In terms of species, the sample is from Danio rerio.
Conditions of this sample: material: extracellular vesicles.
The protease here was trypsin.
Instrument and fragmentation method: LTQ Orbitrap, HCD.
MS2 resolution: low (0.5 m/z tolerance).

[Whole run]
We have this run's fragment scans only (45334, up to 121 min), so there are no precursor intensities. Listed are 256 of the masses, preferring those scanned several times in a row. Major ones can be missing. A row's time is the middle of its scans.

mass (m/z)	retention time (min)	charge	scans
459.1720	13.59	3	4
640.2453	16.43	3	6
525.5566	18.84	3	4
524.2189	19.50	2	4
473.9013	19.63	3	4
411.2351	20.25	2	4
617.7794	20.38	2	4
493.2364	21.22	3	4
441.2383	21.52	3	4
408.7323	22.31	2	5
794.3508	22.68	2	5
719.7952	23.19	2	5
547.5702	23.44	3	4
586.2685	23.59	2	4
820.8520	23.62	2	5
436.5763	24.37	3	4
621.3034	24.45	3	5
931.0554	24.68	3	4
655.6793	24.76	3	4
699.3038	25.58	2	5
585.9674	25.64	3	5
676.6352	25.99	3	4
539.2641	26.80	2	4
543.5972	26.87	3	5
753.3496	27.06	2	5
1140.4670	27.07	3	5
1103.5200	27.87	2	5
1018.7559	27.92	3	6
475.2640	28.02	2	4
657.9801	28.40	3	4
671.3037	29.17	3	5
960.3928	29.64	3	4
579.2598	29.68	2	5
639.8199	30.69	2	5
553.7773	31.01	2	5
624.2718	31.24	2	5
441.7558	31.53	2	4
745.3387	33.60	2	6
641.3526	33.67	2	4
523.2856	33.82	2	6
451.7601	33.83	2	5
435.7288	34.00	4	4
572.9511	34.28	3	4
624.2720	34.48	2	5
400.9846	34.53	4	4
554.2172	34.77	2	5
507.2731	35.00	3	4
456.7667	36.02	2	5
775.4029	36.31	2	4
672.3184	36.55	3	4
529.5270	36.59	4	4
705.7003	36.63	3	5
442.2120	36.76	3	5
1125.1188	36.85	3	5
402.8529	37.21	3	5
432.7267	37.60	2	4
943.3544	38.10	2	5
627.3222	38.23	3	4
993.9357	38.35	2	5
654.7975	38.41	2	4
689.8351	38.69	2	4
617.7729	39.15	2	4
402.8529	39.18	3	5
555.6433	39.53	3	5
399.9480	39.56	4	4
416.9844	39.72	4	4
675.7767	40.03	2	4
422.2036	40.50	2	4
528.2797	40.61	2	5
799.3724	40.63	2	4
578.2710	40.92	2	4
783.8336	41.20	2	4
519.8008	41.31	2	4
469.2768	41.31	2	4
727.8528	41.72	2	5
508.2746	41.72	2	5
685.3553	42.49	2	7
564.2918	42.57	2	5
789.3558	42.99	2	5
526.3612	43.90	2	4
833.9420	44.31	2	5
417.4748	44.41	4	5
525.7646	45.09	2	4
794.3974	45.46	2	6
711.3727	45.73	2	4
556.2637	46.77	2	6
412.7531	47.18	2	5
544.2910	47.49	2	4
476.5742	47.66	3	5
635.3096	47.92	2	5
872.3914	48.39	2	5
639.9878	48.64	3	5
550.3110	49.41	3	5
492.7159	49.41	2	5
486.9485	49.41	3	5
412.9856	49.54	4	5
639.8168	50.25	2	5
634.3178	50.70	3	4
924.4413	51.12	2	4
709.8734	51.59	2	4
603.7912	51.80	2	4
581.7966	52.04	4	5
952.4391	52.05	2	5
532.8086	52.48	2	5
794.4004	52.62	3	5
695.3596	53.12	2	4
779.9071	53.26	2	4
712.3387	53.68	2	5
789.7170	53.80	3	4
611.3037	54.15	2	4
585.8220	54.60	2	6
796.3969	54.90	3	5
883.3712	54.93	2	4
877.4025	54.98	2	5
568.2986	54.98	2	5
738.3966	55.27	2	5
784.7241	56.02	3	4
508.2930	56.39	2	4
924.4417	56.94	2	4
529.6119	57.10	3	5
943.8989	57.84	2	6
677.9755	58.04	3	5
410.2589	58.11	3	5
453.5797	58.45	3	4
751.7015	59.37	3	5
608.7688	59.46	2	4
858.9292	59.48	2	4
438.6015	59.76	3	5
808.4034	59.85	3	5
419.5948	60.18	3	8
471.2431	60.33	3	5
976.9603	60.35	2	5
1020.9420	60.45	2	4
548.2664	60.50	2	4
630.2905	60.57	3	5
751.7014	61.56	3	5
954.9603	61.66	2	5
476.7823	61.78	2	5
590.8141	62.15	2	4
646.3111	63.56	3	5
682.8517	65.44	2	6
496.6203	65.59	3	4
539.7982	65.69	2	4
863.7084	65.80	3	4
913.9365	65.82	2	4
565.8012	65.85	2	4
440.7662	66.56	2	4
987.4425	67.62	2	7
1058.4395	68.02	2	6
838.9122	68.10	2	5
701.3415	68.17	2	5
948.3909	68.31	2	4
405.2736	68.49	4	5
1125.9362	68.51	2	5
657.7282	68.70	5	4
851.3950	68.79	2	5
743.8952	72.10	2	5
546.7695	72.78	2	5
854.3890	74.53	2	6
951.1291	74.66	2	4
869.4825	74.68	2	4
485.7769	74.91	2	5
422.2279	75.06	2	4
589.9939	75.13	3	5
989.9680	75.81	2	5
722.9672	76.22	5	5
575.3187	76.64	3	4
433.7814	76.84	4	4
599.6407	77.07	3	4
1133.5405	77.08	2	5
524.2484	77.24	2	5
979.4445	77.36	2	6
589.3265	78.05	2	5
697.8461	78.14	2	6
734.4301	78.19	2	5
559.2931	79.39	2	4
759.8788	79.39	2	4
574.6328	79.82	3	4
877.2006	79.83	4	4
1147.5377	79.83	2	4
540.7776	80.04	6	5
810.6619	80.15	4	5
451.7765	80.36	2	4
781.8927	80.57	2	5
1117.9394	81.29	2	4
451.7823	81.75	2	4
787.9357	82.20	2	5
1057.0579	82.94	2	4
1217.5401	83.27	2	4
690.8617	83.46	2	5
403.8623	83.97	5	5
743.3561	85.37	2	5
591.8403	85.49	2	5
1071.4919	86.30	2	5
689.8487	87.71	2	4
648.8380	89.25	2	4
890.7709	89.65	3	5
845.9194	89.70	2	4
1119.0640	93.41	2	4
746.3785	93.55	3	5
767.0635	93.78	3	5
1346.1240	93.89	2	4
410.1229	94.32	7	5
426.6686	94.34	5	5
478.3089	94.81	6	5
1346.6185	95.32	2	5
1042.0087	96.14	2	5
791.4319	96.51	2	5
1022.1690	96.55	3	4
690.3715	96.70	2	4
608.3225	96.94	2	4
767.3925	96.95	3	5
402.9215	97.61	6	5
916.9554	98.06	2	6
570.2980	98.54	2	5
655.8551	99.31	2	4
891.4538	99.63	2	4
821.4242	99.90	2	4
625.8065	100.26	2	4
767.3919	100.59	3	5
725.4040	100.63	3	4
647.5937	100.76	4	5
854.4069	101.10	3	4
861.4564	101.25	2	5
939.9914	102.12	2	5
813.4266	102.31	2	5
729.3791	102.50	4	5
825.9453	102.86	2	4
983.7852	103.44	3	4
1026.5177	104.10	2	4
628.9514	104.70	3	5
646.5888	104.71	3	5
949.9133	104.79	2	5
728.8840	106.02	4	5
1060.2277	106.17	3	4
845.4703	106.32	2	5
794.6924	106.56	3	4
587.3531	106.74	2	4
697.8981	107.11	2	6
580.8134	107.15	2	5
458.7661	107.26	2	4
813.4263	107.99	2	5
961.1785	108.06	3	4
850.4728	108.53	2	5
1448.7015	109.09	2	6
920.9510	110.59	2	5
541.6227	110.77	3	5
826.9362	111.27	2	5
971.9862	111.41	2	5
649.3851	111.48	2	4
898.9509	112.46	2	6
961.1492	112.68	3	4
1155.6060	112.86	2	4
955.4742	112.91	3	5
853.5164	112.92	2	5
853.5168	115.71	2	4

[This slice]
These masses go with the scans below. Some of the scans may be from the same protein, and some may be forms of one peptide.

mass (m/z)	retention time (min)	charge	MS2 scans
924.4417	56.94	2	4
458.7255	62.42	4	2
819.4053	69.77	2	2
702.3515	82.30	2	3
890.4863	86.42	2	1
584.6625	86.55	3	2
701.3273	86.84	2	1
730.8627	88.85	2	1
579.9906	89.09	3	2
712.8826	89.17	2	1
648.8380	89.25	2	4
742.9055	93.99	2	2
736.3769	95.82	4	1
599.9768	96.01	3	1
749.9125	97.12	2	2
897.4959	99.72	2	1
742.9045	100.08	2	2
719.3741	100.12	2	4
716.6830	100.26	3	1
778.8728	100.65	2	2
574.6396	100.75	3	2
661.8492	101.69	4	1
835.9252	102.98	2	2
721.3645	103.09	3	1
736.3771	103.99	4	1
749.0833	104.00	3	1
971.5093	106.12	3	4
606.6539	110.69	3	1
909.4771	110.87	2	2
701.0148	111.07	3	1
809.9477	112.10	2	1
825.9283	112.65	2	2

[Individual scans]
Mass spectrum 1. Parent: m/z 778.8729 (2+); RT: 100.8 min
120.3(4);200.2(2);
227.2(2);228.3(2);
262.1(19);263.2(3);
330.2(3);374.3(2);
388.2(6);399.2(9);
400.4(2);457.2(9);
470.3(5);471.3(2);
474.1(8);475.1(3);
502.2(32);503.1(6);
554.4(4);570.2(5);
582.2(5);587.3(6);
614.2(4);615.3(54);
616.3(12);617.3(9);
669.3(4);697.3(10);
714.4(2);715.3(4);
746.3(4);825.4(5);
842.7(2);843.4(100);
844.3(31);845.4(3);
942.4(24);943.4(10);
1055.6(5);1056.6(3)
Assigned peaks:
* 262.1 = y2
* 388.2 = b3
* 399.2 = y3
* 400.4 = y3 iso1
* 470.3 = y4
* 474.1 = a4
* 502.2 = b4
* 503.1 = b4 iso1
* 587.3 = a5
* 615.3 = b5
* 616.3 = b5 iso1
* 617.3 = y5
* 697.3 = b6-NH3
* 714.4 = b6
* 746.3 = y6
* 825.4 = y7-H2O
* 843.4 = y7
* 844.3 = y7 iso1
* 942.4 = y8
* 943.4 = y8 iso1
* 1055.6 = y9
* 1056.6 = y9 iso1
Candidates, best first:
#1 QQMNLVPEFAHDK | 0.90

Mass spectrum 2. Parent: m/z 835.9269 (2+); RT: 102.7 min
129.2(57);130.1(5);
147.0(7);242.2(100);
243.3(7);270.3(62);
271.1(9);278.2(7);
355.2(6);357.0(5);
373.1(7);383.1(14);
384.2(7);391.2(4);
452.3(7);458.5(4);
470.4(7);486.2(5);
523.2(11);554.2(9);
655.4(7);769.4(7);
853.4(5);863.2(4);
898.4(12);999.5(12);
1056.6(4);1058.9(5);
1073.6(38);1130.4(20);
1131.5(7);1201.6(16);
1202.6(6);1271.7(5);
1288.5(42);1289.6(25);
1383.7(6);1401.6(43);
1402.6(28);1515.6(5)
Assigned peaks:
* 129.2 = a1
* 147.0 = y1
* 242.2 = a2
* 270.3 = b2
* 278.2 = y2
* 355.2 = a3
* 383.1 = b3
* 391.2 = y3
* 452.3 = b4-H2O
* 470.4 = b4
* 523.2 = b5-H2O
* 554.2 = y4
* 655.4 = y5
* 769.4 = y6
* 898.4 = y7
* 999.5 = y8
* 1130.4 = y9
* 1131.5 = y9 iso1
* 1201.6 = y10
* 1202.6 = y10 iso1
* 1271.7 = y11-NH3
* 1288.5 = y11
* 1289.6 = y11 iso1
* 1383.7 = y12-H2O
* 1401.6 = y12
* 1402.6 = y12 iso1
Candidates, best first:
#1 [Carbamidomethyl]-VLLSAMTENTYLMK | 0.60

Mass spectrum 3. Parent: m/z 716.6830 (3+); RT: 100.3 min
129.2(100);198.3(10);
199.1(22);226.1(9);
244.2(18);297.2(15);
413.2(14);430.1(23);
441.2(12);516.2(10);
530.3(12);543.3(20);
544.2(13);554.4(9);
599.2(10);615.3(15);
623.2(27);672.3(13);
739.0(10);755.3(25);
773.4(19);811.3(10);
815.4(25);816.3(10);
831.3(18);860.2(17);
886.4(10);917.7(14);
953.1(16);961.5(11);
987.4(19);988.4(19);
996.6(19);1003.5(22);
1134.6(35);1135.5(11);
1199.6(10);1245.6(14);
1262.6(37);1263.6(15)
Assigned peaks:
* 129.2 = a1 or y1-H2O
* 226.1 = b2-H2O
* 244.2 = b2
* 297.2 = b3-H2O
* 413.2 = y3
* 430.1 = b4
* 543.3 = b5
* 615.3 = y5
* 672.3 = b6
* 739.0 = y13++
* 755.3 = b7-H2O
* 773.4 = b7
* 815.4 = y7
* 816.3 = y7 iso1
* 860.2 = y15++
* 886.4 = y8 or b8
* 917.7 = y16++
* 953.1 = y17++
* 987.4 = y9
* 996.6 = y18++
* 1134.6 = y10
* 1135.5 = y10 iso1
* 1245.6 = y11-NH3 or b11-NH3
* 1262.6 = y11 or b11
Candidates, best first:
#1 [Carbamidomethyl]-VSADLETIQM[Oxidation]TASLAMHEK | 0.70

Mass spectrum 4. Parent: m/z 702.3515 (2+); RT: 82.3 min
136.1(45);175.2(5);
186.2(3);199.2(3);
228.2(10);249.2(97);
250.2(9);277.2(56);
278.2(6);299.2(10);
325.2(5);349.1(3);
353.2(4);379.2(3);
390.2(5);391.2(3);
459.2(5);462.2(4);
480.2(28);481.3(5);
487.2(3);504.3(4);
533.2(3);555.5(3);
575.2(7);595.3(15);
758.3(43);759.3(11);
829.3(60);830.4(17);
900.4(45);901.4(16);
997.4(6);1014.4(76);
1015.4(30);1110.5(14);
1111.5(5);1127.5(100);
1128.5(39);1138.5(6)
Assigned peaks:
* 175.2 = y1
* 249.2 = a2
* 277.2 = b2
* 379.2 = y3
* 390.2 = b3
* 462.2 = y4-H2O
* 480.2 = y4
* 481.3 = y4 iso1
* 487.2 = b4-NH3
* 504.3 = b4
* 575.2 = b5
* 595.3 = y5
* 758.3 = y6
* 759.3 = y6 iso1
* 829.3 = y7
* 830.4 = y7 iso1
* 900.4 = y8
* 901.4 = y8 iso1
* 1014.4 = y9
* 1015.4 = y9 iso1
* 1110.5 = y10-NH3
* 1111.5 = y10-NH3 iso1
* 1127.5 = y10
* 1128.5 = y10 iso1
Candidates, best first:
#1 YILNAAYDTGFR | 0.99

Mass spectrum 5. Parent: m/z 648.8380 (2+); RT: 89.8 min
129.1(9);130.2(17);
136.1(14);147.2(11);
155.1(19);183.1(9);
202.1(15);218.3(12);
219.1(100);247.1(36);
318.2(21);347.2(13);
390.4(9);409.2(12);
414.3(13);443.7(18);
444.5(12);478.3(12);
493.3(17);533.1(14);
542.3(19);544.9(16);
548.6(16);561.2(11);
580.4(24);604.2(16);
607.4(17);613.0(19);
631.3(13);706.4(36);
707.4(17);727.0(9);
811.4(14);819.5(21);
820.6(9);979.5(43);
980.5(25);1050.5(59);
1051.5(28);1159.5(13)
Assigned peaks:
* 129.1 = y1-H2O
* 147.2 = y1
* 218.3 = y2
* 219.1 = a2
* 247.1 = b2
* 318.2 = b3
* 347.2 = y3
* 607.4 = y5
* 706.4 = y6
* 707.4 = y6 iso1
* 819.5 = y7
* 820.6 = y7 iso1
* 979.5 = y8
* 980.5 = y8 iso1
* 1050.5 = y9
* 1051.5 = y9 iso1
Candidates, best first:
#1 M[Oxidation]VAC[Carbamidomethyl]IVLFEAK | 0.99

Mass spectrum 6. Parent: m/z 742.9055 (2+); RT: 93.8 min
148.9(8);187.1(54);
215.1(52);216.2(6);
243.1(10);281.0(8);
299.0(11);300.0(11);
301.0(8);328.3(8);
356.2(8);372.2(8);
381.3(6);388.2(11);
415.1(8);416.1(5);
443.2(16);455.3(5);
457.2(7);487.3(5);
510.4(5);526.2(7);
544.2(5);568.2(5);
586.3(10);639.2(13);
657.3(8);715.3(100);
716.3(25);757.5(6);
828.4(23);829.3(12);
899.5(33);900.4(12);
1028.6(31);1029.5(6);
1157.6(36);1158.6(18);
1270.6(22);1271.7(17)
Assigned peaks:
* 187.1 = a2
* 215.1 = b2
* 328.3 = b3
* 388.2 = y4
* 457.2 = b4
* 487.3 = y5
* 568.2 = b5-H2O
* 586.3 = b5
* 639.2 = b6-H2O
* 657.3 = b6
* 715.3 = y7
* 716.3 = y7 iso1
* 828.4 = y8
* 829.3 = y8 iso1
* 899.5 = y9
* 900.4 = y9 iso1
* 1028.6 = y10
* 1029.5 = y10 iso1
* 1157.6 = y11
* 1158.6 = y11 iso1
* 1270.6 = y12
* 1271.7 = y12 iso1
Candidates, best first:
#1 TIIEEAIPMVSGPK | 0.99

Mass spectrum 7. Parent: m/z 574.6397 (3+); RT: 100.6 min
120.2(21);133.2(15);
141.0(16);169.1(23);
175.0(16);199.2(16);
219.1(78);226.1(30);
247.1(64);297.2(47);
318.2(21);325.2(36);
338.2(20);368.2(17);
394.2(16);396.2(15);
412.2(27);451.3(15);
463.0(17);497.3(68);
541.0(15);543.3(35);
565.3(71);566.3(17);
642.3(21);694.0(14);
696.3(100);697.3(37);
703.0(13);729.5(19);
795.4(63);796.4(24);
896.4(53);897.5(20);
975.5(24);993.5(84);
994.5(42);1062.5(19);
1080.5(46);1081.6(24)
Assigned peaks:
* 120.2 = imm(F)
* 175.0 = y1
* 219.1 = a2
* 226.1 = y3++
* 247.1 = b2
* 318.2 = b3
* 338.2 = y2
* 451.3 = y3
* 497.3 = y8++
* 541.0 = y9++
* 543.3 = b6
* 565.3 = y4
* 566.3 = y4 iso1
* 642.3 = b7
* 694.0 = y13-H2O++
* 696.3 = y5
* 697.3 = y5 iso1
* 703.0 = y13++
* 729.5 = b8 or y14-H2O++
* 795.4 = y6
* 796.4 = y6 iso1
* 896.4 = y7
* 897.5 = y7 iso1
* 975.5 = y8-H2O
* 993.5 = y8
* 994.5 = y8 iso1
* 1062.5 = y9-H2O
* 1080.5 = y9
* 1081.6 = y9 iso1
Candidates, best first:
#1 VFAPAGVSPTVMNLYR | 0.99

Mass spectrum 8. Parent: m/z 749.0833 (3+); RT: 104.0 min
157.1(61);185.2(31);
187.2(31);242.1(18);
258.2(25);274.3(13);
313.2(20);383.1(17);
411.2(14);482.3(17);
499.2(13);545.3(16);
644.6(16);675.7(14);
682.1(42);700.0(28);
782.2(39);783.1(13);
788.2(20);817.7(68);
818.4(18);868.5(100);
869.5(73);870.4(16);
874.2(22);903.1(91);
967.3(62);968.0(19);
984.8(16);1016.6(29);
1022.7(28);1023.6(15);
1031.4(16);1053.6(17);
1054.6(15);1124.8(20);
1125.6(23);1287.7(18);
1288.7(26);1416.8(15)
Assigned peaks:
* 157.1 = a2 or y1-H2O
* 185.2 = b2
* 274.3 = y2
* 313.2 = b3
* 482.3 = b5-NH3
* 499.2 = b5
* 545.3 = y5
* 644.6 = y11++
* 782.2 = y13++
* 817.7 = y14++
* 868.5 = y8
* 874.2 = y15++
* 967.3 = y17++
* 1031.4 = y18++
* 1053.6 = y9
* 1124.8 = y10
* 1287.7 = y11
Candidates, best first:
#1 ALQEGIAFQYAK[Carbamidomethyl]PLLAAEVR | 0.90

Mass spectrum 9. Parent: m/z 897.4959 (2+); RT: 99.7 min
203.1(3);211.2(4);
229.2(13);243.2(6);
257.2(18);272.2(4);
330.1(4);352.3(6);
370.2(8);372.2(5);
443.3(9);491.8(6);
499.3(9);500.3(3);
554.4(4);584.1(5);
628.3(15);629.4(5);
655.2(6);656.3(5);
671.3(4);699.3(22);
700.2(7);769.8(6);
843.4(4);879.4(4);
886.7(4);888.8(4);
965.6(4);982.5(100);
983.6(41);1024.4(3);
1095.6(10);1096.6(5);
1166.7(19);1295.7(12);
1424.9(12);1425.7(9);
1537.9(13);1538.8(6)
Assigned peaks:
* 229.2 = a2
* 257.2 = b2
* 272.2 = y2
* 352.3 = b3-H2O
* 370.2 = b3
* 443.3 = y8++
* 491.8 = y9++
* 499.3 = b4
* 500.3 = b4 iso1
* 554.4 = y5
* 584.1 = y11++
* 628.3 = b5
* 629.4 = b5 iso1
* 655.2 = y6
* 671.3 = a6
* 699.3 = b6
* 700.2 = b6 iso1
* 965.6 = y9-NH3
* 982.5 = y9
* 983.6 = y9 iso1
* 1095.6 = y10
* 1096.6 = y10 iso1
* 1166.7 = y11
* 1295.7 = y12
* 1424.9 = y13
* 1425.7 = y13 iso1
* 1537.9 = y14
* 1538.8 = y14 iso1
Candidates, best first:
#1 [Acetyl]-TIIEEAIPMVTGPKPR | 0.85

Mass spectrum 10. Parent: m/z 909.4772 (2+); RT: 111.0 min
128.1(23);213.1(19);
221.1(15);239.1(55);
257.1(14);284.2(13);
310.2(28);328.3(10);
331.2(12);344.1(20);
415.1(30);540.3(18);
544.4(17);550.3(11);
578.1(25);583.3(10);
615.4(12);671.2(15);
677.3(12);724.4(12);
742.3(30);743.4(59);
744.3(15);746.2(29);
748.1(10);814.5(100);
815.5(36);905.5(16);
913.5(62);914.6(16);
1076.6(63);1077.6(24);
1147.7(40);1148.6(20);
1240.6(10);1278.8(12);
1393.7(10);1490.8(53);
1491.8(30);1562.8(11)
Assigned peaks:
* 128.1 = a1
* 239.1 = b2-H2O
* 257.1 = b2
* 310.2 = b3-H2O
* 328.3 = b3
* 331.2 = y3
* 540.3 = b5
* 544.4 = y5
* 615.4 = y6
* 671.2 = b6
* 724.4 = b7-H2O
* 742.3 = b7
* 743.4 = y8
* 744.3 = y8 iso1
* 746.2 = y15++
* 814.5 = y9
* 815.5 = y9 iso1
* 905.5 = b8
* 913.5 = y10
* 914.6 = y10 iso1
* 1076.6 = y11
* 1077.6 = y11 iso1
* 1147.7 = y12
* 1148.6 = y12 iso1
* 1278.8 = y13
* 1393.7 = y14
* 1490.8 = y15
* 1491.8 = y15 iso1
Candidates, best first:
#1 [Acetyl]-ITAPDMAYVAGAANVAIK | 0.70

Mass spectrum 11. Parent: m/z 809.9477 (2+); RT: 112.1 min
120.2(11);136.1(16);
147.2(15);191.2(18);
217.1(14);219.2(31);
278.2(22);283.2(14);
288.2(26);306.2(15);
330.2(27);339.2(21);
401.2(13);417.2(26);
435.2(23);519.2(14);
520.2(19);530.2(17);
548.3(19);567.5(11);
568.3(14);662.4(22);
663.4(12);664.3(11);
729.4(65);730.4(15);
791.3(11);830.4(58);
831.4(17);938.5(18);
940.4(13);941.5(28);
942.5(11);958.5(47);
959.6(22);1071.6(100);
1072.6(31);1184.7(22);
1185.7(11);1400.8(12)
Assigned peaks:
* 147.2 = y1
* 191.2 = a2
* 219.2 = b2
* 278.2 = y2 or a3
* 288.2 = b3-H2O
* 306.2 = b3
* 417.2 = b4-H2O
* 435.2 = b4
* 519.2 = y4
* 520.2 = a5
* 530.2 = b5-H2O
* 548.3 = b5
* 729.4 = y6
* 730.4 = y6 iso1
* 830.4 = y7
* 831.4 = y7 iso1
* 940.4 = y8-H2O
* 941.5 = y8-NH3
* 942.5 = y8-NH3 iso1
* 958.5 = y8
* 959.6 = y8 iso1
* 1071.6 = y9
* 1072.6 = y9 iso1
* 1184.7 = y10
* 1185.7 = y10 iso1
* 1400.8 = y12
Candidates, best first:
#1 FASEILQTPIQLMK | 0.50
#2 FASEILQTPLQLMK | 0.50
The I/L forms fit the peaks equally well.

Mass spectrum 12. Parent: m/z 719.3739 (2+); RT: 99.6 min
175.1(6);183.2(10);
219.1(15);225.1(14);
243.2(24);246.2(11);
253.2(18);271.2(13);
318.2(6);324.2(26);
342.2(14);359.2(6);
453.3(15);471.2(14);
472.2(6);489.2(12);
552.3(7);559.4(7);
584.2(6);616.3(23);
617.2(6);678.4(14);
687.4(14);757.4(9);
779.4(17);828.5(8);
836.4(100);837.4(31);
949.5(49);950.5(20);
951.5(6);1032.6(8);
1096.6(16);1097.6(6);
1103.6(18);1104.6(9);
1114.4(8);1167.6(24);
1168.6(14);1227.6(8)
Assigned peaks:
* 175.1 = y1
* 243.2 = a2
* 246.2 = y2
* 253.2 = b2-H2O
* 271.2 = b2
* 324.2 = b3-H2O
* 342.2 = b3 or y3-NH3
* 359.2 = y3
* 471.2 = b4-H2O
* 489.2 = b4
* 559.4 = y5
* 584.2 = b5-H2O
* 616.3 = y6
* 617.2 = y6 iso1
* 779.4 = y7
* 836.4 = y8
* 837.4 = y8 iso1
* 949.5 = y9
* 950.5 = y9 iso1
* 1096.6 = y10
* 1097.6 = y10 iso1
* 1167.6 = y11
* 1168.6 = y11 iso1
Candidates, best first:
#1 [Acetyl]-EVAM[Oxidation]LGYGSLIAR | 0.35

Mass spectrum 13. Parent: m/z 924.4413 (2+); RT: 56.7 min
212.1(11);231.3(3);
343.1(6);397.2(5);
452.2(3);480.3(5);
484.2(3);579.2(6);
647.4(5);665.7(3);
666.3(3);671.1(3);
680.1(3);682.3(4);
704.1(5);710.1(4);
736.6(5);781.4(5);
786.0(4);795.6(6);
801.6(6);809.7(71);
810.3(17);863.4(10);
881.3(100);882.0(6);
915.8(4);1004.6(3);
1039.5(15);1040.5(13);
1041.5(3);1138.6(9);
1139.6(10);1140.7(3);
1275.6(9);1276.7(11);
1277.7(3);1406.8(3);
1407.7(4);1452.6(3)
Assigned peaks:
* 231.3 = b2
* 397.2 = y3
* 484.2 = y4
* 647.4 = y5
* 682.3 = a6
* 704.1 = y12++
* 710.1 = b6
* 781.4 = a7
* 809.7 = y14++
* 1039.5 = y9
* 1138.6 = y10
* 1275.6 = y11
* 1406.8 = y12
Candidates, best first:
#1 TEPNMHVSSFAYSHIK | 0.99

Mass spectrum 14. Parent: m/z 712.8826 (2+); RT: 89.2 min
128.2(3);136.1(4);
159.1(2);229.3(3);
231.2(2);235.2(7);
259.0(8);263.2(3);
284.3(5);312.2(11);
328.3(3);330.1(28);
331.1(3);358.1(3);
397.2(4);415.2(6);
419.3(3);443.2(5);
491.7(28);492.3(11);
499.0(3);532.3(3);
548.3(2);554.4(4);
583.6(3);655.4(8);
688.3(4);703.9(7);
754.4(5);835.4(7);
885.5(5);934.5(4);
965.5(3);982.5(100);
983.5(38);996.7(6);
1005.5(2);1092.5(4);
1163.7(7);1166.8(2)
Relative to scan 9, the neutral mass is about 369.23 Da lighter. The peaks in common include scan 9's y5, y6, y9, y9++ and y11. Moved by the same mass: scan 9's b5 to 259.0 (b2 here), b6 to 330.1 (b3 here).
Assigned peaks:
* 231.2 = a2
* 259.0 = b2
* 312.2 = b3-H2O
* 328.3 = y6++
* 330.1 = b3
* 415.2 = a4
* 443.2 = b4
* 491.7 = y9++
* 548.3 = y10++
* 554.4 = y5
* 655.4 = y6
* 703.9 = parent-H2O++
* 754.4 = y7
* 885.5 = y8
* 965.5 = y9-NH3
* 982.5 = y9
* 983.5 = y9 iso1
* 1166.8 = y11
Candidates, best first:
#1 EEAIPMVTGPKPR | 0.99

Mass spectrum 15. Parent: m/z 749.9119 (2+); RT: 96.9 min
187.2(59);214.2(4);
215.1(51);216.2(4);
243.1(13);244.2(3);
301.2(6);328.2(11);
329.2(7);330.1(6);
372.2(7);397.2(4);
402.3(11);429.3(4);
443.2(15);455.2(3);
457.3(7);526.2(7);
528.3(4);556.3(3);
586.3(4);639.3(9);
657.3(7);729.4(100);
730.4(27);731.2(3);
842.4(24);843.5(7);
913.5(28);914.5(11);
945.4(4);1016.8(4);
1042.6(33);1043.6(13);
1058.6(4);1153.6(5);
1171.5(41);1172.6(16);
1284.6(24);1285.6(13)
Assigned peaks:
* 187.2 = a2
* 215.1 = b2
* 244.2 = y2
* 301.2 = y3
* 328.2 = b3
* 402.3 = y4
* 429.3 = a4
* 457.3 = b4
* 586.3 = b5
* 639.3 = b6-H2O
* 657.3 = b6
* 729.4 = y7
* 730.4 = y7 iso1
* 842.4 = y8
* 843.5 = y8 iso1
* 913.5 = y9
* 914.5 = y9 iso1
* 1042.6 = y10
* 1043.6 = y10 iso1
* 1153.6 = y11-H2O
* 1171.5 = y11
* 1172.6 = y11 iso1
* 1284.6 = y12
* 1285.6 = y12 iso1
Candidates, best first:
#1 TIIEEAIPMVTGPK | 0.99

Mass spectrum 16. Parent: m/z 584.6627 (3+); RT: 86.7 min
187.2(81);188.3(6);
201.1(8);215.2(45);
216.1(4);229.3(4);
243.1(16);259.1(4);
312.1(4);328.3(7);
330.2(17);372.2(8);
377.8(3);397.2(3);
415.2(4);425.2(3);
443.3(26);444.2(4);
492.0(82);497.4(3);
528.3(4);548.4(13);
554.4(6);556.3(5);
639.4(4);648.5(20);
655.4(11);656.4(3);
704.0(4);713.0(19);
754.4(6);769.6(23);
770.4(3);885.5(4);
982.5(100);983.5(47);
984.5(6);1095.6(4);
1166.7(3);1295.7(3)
Relative to scan 9, this peptide measures about 42.01 Da lighter. Recurring here: scan 9's y5, y6, y8++, y9, y9++, y10, y11 and y12. Shifted by that mass: scan 9's b2 to 215.2, b3 to 328.3.
Assigned peaks:
* 187.2 = a2
* 215.2 = b2
* 328.3 = b3
* 377.8 = y7++
* 425.2 = b8-H2O++
* 443.3 = y8++
* 492.0 = y9++
* 497.4 = y4
* 548.4 = y10++
* 554.4 = y5
* 648.5 = y12++
* 655.4 = y6
* 656.4 = y6 iso1
* 704.0 = y13-H2O++
* 713.0 = y13++
* 754.4 = y7
* 769.6 = y14++
* 885.5 = y8
* 982.5 = y9
* 983.5 = y9 iso1
* 1095.6 = y10
* 1166.7 = y11
* 1295.7 = y12
Candidates, best first:
#1 TIIEEAIPMVTGPKPR | 0.99

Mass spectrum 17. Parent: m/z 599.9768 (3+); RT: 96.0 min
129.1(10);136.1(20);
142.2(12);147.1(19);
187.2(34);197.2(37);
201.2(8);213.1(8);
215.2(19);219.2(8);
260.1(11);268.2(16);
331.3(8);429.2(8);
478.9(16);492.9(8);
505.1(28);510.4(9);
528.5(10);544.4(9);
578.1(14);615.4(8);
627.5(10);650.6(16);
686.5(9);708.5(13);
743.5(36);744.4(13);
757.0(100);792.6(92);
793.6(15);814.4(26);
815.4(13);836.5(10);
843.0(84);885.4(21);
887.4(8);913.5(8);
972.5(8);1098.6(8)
Assigned peaks: -
Candidates, best first: no peptide assigned

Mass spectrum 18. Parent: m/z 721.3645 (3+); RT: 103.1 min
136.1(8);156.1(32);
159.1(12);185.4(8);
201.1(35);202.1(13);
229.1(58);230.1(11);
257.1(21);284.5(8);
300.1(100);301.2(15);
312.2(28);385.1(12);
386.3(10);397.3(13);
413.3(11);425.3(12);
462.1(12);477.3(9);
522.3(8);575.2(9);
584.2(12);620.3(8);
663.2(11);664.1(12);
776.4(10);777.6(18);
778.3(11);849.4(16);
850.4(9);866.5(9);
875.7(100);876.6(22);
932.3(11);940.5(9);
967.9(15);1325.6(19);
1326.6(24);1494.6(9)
Assigned peaks:
* 156.1 = y1
* 201.1 = a2
* 229.1 = b2
* 257.1 = y2
* 300.1 = b3
* 413.3 = b4
* 425.3 = y8++
* 584.2 = y16+++
* 620.3 = y5
* 663.2 = y12++
* 777.6 = y14++
* 778.3 = y7
* 849.4 = y8
* 850.4 = y8 iso1
* 866.5 = y16-H2O++
* 875.7 = y16++
* 932.3 = y17++
* 967.9 = y18++
* 1325.6 = y12
Candidates, best first:
#1 VEALPVDLPEHIASASFETH | 0.99

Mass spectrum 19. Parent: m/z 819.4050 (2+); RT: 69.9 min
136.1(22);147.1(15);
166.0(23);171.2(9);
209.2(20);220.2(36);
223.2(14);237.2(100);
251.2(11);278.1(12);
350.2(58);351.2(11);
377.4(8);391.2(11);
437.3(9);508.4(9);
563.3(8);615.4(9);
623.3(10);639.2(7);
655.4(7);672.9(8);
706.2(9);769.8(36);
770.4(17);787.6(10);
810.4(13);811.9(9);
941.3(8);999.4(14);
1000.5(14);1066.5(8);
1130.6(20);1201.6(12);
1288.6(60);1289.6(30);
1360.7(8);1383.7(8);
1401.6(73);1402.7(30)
Assigned peaks:
* 136.1 = imm(Y)
* 147.1 = y1
* 209.2 = a2
* 237.2 = b2
* 278.1 = y2
* 350.2 = b3
* 351.2 = b3 iso1
* 391.2 = y3
* 437.3 = b4
* 508.4 = b5
* 639.2 = b6
* 655.4 = y5
* 769.8 = y13++
* 810.4 = parent-H2O++
* 999.4 = y8
* 1066.5 = b10-H2O
* 1130.6 = y9
* 1201.6 = y10
* 1288.6 = y11
* 1289.6 = y11 iso1
* 1360.7 = b12
* 1383.7 = y12-H2O
* 1401.6 = y12
* 1402.7 = y12 iso1
Candidates, best first:
#1 VHLSAMTENTYLMK | 0.99

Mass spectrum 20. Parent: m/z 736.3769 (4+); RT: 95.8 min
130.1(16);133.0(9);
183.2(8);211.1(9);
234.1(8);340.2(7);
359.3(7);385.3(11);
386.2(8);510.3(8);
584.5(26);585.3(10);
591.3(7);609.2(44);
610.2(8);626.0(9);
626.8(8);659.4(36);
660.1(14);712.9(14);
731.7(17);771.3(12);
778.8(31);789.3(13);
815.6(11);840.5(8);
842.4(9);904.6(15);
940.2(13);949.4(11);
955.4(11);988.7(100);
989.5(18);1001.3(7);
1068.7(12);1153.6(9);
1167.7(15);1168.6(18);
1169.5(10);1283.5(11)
Assigned peaks:
* 130.1 = y1-NH3
* 234.1 = y2
* 340.2 = b2
* 510.3 = b4
* 591.3 = b5-H2O
* 609.2 = b5
* 610.2 = b5 iso1
* 659.4 = y18+++
* 712.9 = y19+++
* 778.8 = y21+++
* 789.3 = b7-H2O
* 842.4 = b22+++
* 904.6 = y16++
* 940.2 = y17++
* 949.4 = y9
* 988.7 = y18++
* 1068.7 = y19++
* 1167.7 = y21++
Candidates, best first:
#1 [Acetyl]-HC[Carbamidomethyl]VAVPTC[Carbamidomethyl]PAELLRPIHETATEAISK | 0.40

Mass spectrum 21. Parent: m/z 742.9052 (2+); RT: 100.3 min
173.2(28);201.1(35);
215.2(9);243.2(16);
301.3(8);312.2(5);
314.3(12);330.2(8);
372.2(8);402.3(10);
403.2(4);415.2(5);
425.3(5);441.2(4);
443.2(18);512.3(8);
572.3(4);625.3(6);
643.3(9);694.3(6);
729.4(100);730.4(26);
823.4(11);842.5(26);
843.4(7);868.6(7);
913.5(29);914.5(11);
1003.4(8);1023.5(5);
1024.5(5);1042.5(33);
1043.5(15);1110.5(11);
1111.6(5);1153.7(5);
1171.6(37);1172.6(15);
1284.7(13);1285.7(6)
Assigned peaks:
* 173.2 = a2
* 201.1 = b2
* 301.3 = y3
* 314.3 = b3
* 402.3 = y4
* 415.2 = a4
* 425.3 = b4-H2O
* 443.2 = b4
* 572.3 = b5
* 625.3 = b6-H2O
* 643.3 = b6
* 729.4 = y7
* 730.4 = y7 iso1
* 842.5 = y8
* 843.4 = y8 iso1
* 913.5 = y9
* 914.5 = y9 iso1
* 1042.5 = y10
* 1043.5 = y10 iso1
* 1153.7 = y11-H2O
* 1171.6 = y11
* 1172.6 = y11 iso1
* 1284.7 = y12
* 1285.7 = y12 iso1
Candidates, best first:
#1 SIIEEAIPMVTGPK | 0.99

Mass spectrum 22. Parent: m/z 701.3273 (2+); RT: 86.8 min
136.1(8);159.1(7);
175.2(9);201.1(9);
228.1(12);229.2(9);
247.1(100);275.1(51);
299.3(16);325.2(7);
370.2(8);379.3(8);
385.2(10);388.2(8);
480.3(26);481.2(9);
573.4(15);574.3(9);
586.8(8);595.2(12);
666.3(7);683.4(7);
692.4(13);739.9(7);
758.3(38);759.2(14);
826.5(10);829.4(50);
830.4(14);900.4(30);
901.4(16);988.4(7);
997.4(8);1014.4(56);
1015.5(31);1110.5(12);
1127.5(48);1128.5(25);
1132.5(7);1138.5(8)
Assigned peaks: -
Candidates, best first: none found

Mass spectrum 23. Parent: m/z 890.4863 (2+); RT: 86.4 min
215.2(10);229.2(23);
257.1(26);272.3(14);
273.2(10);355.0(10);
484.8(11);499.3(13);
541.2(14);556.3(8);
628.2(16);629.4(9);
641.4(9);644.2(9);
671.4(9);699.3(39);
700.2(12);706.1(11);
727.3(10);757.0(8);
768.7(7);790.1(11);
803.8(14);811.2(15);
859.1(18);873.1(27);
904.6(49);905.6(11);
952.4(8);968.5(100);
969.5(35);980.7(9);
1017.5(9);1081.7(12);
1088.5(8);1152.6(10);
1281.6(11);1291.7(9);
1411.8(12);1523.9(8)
Assigned peaks:
* 229.2 = a2
* 257.1 = b2
* 272.3 = y2
* 484.8 = y9++
* 499.3 = b4
* 541.2 = y10++
* 628.2 = b5
* 641.4 = y6 or y12++
* 671.4 = a6
* 699.3 = b6
* 700.2 = b6 iso1
* 706.1 = y13++
* 968.5 = y9
* 969.5 = y9 iso1
* 1081.7 = y10
* 1152.6 = y11
* 1281.6 = y12
* 1523.9 = y14
Candidates, best first:
#1 [Acetyl]-TIIEEAIPMVSGPKPR | 0.85

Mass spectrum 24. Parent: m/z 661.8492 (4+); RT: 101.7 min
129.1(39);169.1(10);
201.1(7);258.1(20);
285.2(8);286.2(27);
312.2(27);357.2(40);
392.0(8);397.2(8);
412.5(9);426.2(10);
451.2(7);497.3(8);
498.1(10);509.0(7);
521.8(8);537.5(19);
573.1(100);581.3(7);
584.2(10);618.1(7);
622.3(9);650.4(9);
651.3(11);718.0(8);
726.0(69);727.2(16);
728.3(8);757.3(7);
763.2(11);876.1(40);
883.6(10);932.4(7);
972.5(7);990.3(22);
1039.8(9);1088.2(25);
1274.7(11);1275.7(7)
Assigned peaks:
* 129.1 = a1
* 258.1 = a2
* 286.2 = b2
* 357.2 = b3
* 426.2 = y4-H2O
* 509.0 = y14+++
* 581.3 = y5
* 622.3 = y17+++
* 726.0 = y20+++
* 763.2 = y14++
* 876.1 = y16++
* 932.4 = y17++
* 990.3 = y18++
* 1039.8 = y19++
* 1088.2 = y20++
* 1274.7 = y12
* 1275.7 = y12 iso1
Candidates, best first:
#1 [Carbamidomethyl]-VEALPVDLPEHIASASFETHAVVR | 0.30
#2 VE[Carbamidomethyl]ALPVDLPEHIASASFETHAVVR | 0.05
Positional isomers that this scan does not fully resolve.

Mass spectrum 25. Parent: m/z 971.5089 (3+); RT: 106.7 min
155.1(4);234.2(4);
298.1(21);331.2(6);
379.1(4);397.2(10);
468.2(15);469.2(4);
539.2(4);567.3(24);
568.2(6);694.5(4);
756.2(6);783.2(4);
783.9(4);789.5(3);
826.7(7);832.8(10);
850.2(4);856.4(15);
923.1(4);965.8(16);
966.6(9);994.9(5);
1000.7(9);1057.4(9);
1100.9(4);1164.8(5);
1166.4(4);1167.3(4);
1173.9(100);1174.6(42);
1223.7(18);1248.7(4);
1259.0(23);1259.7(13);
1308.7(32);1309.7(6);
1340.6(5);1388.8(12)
Assigned peaks:
* 234.2 = y2
* 298.1 = b2
* 379.1 = b3-H2O
* 397.2 = b3
* 468.2 = b4
* 469.2 = b4 iso1
* 539.2 = a5
* 567.3 = b5
* 568.2 = b5 iso1
* 832.8 = b22+++
* 856.4 = b23+++
* 965.8 = parent-H2O+++
* 1164.8 = y21-H2O++
* 1173.9 = y21++
* 1174.6 = b21-H2O++
* 1259.0 = y23++
* 1308.7 = y12
* 1309.7 = y12 iso1
Candidates, best first:
#1 HC[Carbamidomethyl]VAVPSC[Carbamidomethyl]PAELLK[Acetyl]PIHEITAEAISK | 0.30

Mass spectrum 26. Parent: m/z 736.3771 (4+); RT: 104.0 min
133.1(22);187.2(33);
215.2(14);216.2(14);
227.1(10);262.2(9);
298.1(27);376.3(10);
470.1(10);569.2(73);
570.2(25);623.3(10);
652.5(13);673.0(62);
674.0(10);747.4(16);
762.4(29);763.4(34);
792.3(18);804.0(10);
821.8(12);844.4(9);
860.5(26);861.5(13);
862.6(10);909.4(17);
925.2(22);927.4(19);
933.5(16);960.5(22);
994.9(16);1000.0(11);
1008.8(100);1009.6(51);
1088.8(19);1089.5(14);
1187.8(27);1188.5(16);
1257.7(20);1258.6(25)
Assigned peaks:
* 262.2 = y2
* 298.1 = b2
* 470.1 = b4
* 569.2 = b5
* 570.2 = b5 iso1
* 673.0 = y18+++
* 747.4 = y7
* 792.3 = y21+++
* 860.5 = y8
* 861.5 = y8 iso1
* 909.4 = b8-H2O or b16++
* 927.4 = b8
* 960.5 = y17++
* 1000.0 = y18-NH3++ or y18-H2O++
* 1008.8 = y18++
* 1088.8 = y19++
* 1089.5 = b19-H2O++
* 1187.8 = y21++
Candidates, best first:
#1 HC[Carbamidomethyl]TAVPTC[Carbamidomethyl]PAELLRPIHEIATEAIS[Formyl]K | 0.30
#2 HC[Carbamidomethyl]TAVPTC[Carbamidomethyl]PAELLRPIHEIAT[Formyl]EAISK | 0.05
Positional isomers that this scan does not fully resolve.

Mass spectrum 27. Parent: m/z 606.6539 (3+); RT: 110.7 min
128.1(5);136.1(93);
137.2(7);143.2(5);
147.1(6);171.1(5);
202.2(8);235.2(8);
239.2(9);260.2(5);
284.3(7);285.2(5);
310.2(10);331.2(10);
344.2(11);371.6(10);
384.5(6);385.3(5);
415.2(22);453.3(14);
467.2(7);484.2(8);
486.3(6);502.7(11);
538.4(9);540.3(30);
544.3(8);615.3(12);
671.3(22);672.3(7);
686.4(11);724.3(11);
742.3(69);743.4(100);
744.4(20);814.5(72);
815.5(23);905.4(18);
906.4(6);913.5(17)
Assigned peaks:
* 128.1 = a1
* 136.1 = imm(Y)
* 147.1 = y1
* 239.2 = b2-H2O
* 260.2 = y2
* 310.2 = b3-H2O
* 331.2 = y3
* 344.2 = y7++
* 453.3 = b8++
* 502.7 = b9++
* 538.4 = b10++
* 540.3 = b5
* 544.3 = y5
* 615.3 = y6
* 671.3 = b6
* 672.3 = b6 iso1
* 686.4 = y7
* 724.3 = b7-H2O
* 742.3 = b7
* 743.4 = y8
* 814.5 = y9
* 815.5 = y9 iso1
* 905.4 = b8
* 906.4 = b8 iso1
* 913.5 = y10
Candidates, best first:
#1 [Acetyl]-ITAPDMAYVAGAANVAIK | 0.85

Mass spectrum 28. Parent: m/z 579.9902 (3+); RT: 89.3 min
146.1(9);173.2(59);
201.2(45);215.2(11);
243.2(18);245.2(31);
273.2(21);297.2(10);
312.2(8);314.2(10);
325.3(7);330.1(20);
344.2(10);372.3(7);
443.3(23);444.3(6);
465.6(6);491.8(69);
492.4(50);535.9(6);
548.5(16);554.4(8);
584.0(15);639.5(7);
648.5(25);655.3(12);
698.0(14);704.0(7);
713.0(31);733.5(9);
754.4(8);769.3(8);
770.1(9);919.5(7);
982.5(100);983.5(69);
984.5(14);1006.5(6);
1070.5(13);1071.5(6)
Compared with scan 21, this peptide measures about 253.15 Da heavier. Shared peaks include that scan's b2 and b3. Shifted by that mass: that scan's y3 to 554.4 (y5 here), y4 to 655.3 (y6 here), y7 to 982.5 (y9 here).
Assigned peaks:
* 173.2 = a2
* 201.2 = b2
* 297.2 = b3-NH3
* 314.2 = b3
* 443.3 = b4 or y8++
* 491.8 = y9++
* 548.5 = y10++
* 554.4 = y5
* 584.0 = y11++ or b11-H2O++
* 639.5 = y12-H2O++
* 648.5 = y12++
* 655.3 = y6
* 704.0 = y13-H2O++
* 713.0 = y13++
* 754.4 = y7
* 769.3 = y14++
* 982.5 = y9
* 983.5 = y9 iso1
Candidates, best first:
#1 SIIEEAIPMVTGPKPR | 0.99

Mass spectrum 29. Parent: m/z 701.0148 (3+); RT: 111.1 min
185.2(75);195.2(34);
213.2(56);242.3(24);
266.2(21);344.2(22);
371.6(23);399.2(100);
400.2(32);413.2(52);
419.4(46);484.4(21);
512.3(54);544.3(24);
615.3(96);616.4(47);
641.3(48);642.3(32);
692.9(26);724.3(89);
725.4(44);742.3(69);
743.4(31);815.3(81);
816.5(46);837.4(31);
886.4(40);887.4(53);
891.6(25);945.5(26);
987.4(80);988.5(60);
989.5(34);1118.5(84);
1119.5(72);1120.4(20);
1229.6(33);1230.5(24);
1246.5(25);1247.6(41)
Assigned peaks:
* 185.2 = a2
* 213.2 = b2
* 266.2 = b3-H2O
* 399.2 = b4
* 400.2 = b4 iso1
* 413.2 = y3
* 484.4 = a5
* 512.3 = b5
* 544.3 = y4
* 615.3 = y5
* 616.4 = y5 iso1
* 641.3 = b6
* 724.3 = b7-H2O
* 725.4 = b7-H2O iso1
* 742.3 = b7
* 743.4 = b7 iso1
* 815.3 = y7
* 816.5 = y7 iso1
* 837.4 = b8-H2O
* 886.4 = y8
* 987.4 = y9
* 1118.5 = y10
* 1119.5 = y10 iso1
* 1246.5 = y11
Candidates, best first:
#1 [Delta:H(2)C(2)]-VSADLETIQMTASLAMHEK | 0.90

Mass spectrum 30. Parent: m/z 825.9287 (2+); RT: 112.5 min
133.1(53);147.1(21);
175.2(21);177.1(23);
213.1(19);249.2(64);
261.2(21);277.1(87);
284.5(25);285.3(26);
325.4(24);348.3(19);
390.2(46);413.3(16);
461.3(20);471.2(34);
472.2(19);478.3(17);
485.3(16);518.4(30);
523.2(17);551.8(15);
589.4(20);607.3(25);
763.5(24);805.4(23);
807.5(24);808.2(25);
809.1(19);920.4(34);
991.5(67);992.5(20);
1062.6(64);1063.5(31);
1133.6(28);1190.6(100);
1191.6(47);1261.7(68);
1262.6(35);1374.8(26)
Assigned peaks:
* 175.2 = y1
* 249.2 = a2
* 277.1 = b2
* 390.2 = b3
* 461.3 = b4 or y4-NH3
* 478.3 = y4
* 518.4 = b5
* 589.4 = b6
* 607.3 = y5
* 805.4 = y7
* 920.4 = y8
* 991.5 = y9
* 992.5 = y9 iso1
* 1062.6 = y10
* 1063.5 = y10 iso1
* 1133.6 = y11
* 1190.6 = y12
* 1191.6 = y12 iso1
* 1261.7 = y13
* 1262.6 = y13 iso1
* 1374.8 = y14
Candidates, best first:
#1 [Acetyl]-AYLAGAAADVVEFGVR | 0.85

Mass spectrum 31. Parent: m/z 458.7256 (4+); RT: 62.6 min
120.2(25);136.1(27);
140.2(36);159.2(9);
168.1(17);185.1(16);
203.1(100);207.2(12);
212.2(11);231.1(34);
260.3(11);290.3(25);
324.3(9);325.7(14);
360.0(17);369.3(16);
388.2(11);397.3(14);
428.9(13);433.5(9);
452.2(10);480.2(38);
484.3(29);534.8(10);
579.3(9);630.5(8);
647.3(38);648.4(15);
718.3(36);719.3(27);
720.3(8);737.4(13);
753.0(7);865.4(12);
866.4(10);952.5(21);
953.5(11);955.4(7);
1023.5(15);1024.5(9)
Assigned peaks:
* 120.2 = imm(F)
* 136.1 = imm(Y)
* 203.1 = a2
* 231.1 = b2
* 260.3 = y2
* 324.3 = y5++
* 397.3 = y3
* 484.3 = y4
* 534.8 = y14+++
* 630.5 = y11++
* 647.3 = y5
* 648.4 = y5 iso1
* 718.3 = y6
* 753.0 = y13++
* 865.4 = y7
* 952.5 = y8
* 953.5 = y8 iso1
* 1023.5 = y9
* 1024.5 = y9 iso1
Candidates, best first:
#1 TEPNMHVASFAYSHIK | 0.99

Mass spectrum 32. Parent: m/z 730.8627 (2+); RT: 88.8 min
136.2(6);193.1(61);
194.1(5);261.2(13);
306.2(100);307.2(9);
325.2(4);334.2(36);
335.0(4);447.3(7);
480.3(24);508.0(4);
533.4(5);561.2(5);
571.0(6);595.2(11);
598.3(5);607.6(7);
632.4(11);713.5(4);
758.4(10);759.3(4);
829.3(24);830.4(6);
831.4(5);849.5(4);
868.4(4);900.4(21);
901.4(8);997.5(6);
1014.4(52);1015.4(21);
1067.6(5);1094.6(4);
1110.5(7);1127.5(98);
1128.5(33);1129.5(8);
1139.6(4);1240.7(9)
Against scan 4, the neutral mass is about 57.02 Da heavier. Shared peaks include that scan's y4, y5, y6, y7, y8, y9 and y10. Moved by the same mass: scan 4's b2 to 334.2, b3 to 447.3, b4 to 561.2, b5 to 632.4.
Assigned peaks:
* 136.2 = imm(Y)
* 193.1 = a1
* 306.2 = a2
* 334.2 = b2
* 447.3 = b3
* 480.3 = y4
* 533.4 = a4
* 561.2 = b4
* 595.2 = y5
* 632.4 = b5
* 758.4 = y6
* 759.3 = y6 iso1
* 829.3 = y7
* 830.4 = y7 iso1
* 849.5 = b7-NH3
* 900.4 = y8
* 901.4 = y8 iso1
* 997.5 = y9-NH3
* 1014.4 = y9
* 1015.4 = y9 iso1
* 1110.5 = y10-NH3
* 1127.5 = y10
* 1128.5 = y10 iso1
* 1139.6 = b10
* 1240.7 = y11
Candidates, best first:
#1 [Carbamidomethyl]-YILNAAYDTGFR | 0.85

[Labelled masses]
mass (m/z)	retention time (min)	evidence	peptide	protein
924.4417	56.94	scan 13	TEPNMHVSSFAYSHIK	a variant or close relative of vtg1
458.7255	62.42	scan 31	TEPNMHVASFAYSHIK	a variant or close relative of vtg1
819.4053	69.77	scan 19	VHLSAMTENTYLMK	a variant or close relative of vtg1
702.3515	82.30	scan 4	YILNAAYDTGFR	a variant or close relative of vtg1
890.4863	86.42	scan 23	[Acetyl]-TIIEEAIPMVSGPKPR	a variant or close relative of vtg1
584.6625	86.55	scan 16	TIIEEAIPMVTGPKPR	a variant or close relative of vtg1
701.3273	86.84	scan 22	no label	-
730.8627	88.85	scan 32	[Carbamidomethyl]-YILNAAYDTGFR	a variant or close relative of vtg1
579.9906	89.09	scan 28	SIIEEAIPMVTGPKPR	a variant or close relative of vtg1
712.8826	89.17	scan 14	EEAIPMVTGPKPR	a variant or close relative of vtg1
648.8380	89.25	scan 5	M[Oxidation]VAC[Carbamidomethyl]IVLFEAK	a variant or close relative of vtg1
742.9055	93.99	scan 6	TIIEEAIPMVSGPK	a variant or close relative of vtg1
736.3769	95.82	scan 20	[Acetyl]-HC[Carbamidomethyl]VAVPTC[Carbamidomethyl]PAELLRPIHETATEAISK (only a guess)	a variant or close relative of vtg1, if the peptide is right
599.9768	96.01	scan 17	no label	-
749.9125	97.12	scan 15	TIIEEAIPMVTGPK	a variant or close relative of vtg1
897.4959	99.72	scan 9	[Acetyl]-TIIEEAIPMVTGPKPR	a variant or close relative of vtg1
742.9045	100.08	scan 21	SIIEEAIPMVTGPK	a variant or close relative of vtg1
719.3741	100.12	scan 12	[Acetyl]-EVAM[Oxidation]LGYGSLIAR (only a guess)	a variant or close relative of vtg1, if the peptide is right
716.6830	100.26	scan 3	[Carbamidomethyl]-VSADLETIQM[Oxidation]TASLAMHEK (uncertain)	a variant or close relative of vtg1, if the peptide is right
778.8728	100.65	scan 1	QQMNLVPEFAHDK	a variant or close relative of vtg1
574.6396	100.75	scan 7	VFAPAGVSPTVMNLYR	a variant or close relative of vtg1
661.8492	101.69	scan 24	[Carbamidomethyl]-VEALPVDLPEHIASASFETHAVVR (only a guess)	a variant or close relative of vtg1, if the peptide is right
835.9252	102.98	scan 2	[Carbamidomethyl]-VLLSAMTENTYLMK (uncertain)	a variant or close relative of vtg1, if the peptide is right
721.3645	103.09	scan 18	VEALPVDLPEHIASASFETH	a variant or close relative of vtg1
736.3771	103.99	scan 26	HC[Carbamidomethyl]TAVPTC[Carbamidomethyl]PAELLRPIHEIATEAIS[Formyl]K (only a guess)	a variant or close relative of vtg1, if the peptide is right
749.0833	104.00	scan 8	ALQEGIAFQYAK[Carbamidomethyl]PLLAAEVR	a variant or close relative of vtg1
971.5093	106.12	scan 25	HC[Carbamidomethyl]VAVPSC[Carbamidomethyl]PAELLK[Acetyl]PIHEITAEAISK (only a guess)	a variant or close relative of vtg1, if the peptide is right
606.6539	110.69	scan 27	[Acetyl]-ITAPDMAYVAGAANVAIK	a variant or close relative of vtg1
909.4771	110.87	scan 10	[Acetyl]-ITAPDMAYVAGAANVAIK (uncertain)	a variant or close relative of vtg1, if the peptide is right
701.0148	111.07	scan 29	[Delta:H(2)C(2)]-VSADLETIQMTASLAMHEK	a variant or close relative of vtg1
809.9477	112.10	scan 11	FASEILQTPIQLMK (I or L uncertain)	a variant or close relative of vtg1
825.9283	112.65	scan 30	[Acetyl]-AYLAGAAADVVEFGVR	a variant or close relative of vtg1

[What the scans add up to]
- Scans 1, 4, 5, 6, 7, 8, 9, 11, 13, 14, 15, 16, 18, 19, 21, 23, 27, 28, 29, 30, 31 and 32: 20 peptides of Vitellogenin 1 (vtg1, Q1LWN2) or of its close relatives. Scans 2, 3, 10, 12, 20, 24, 25 and 26 may belong here too.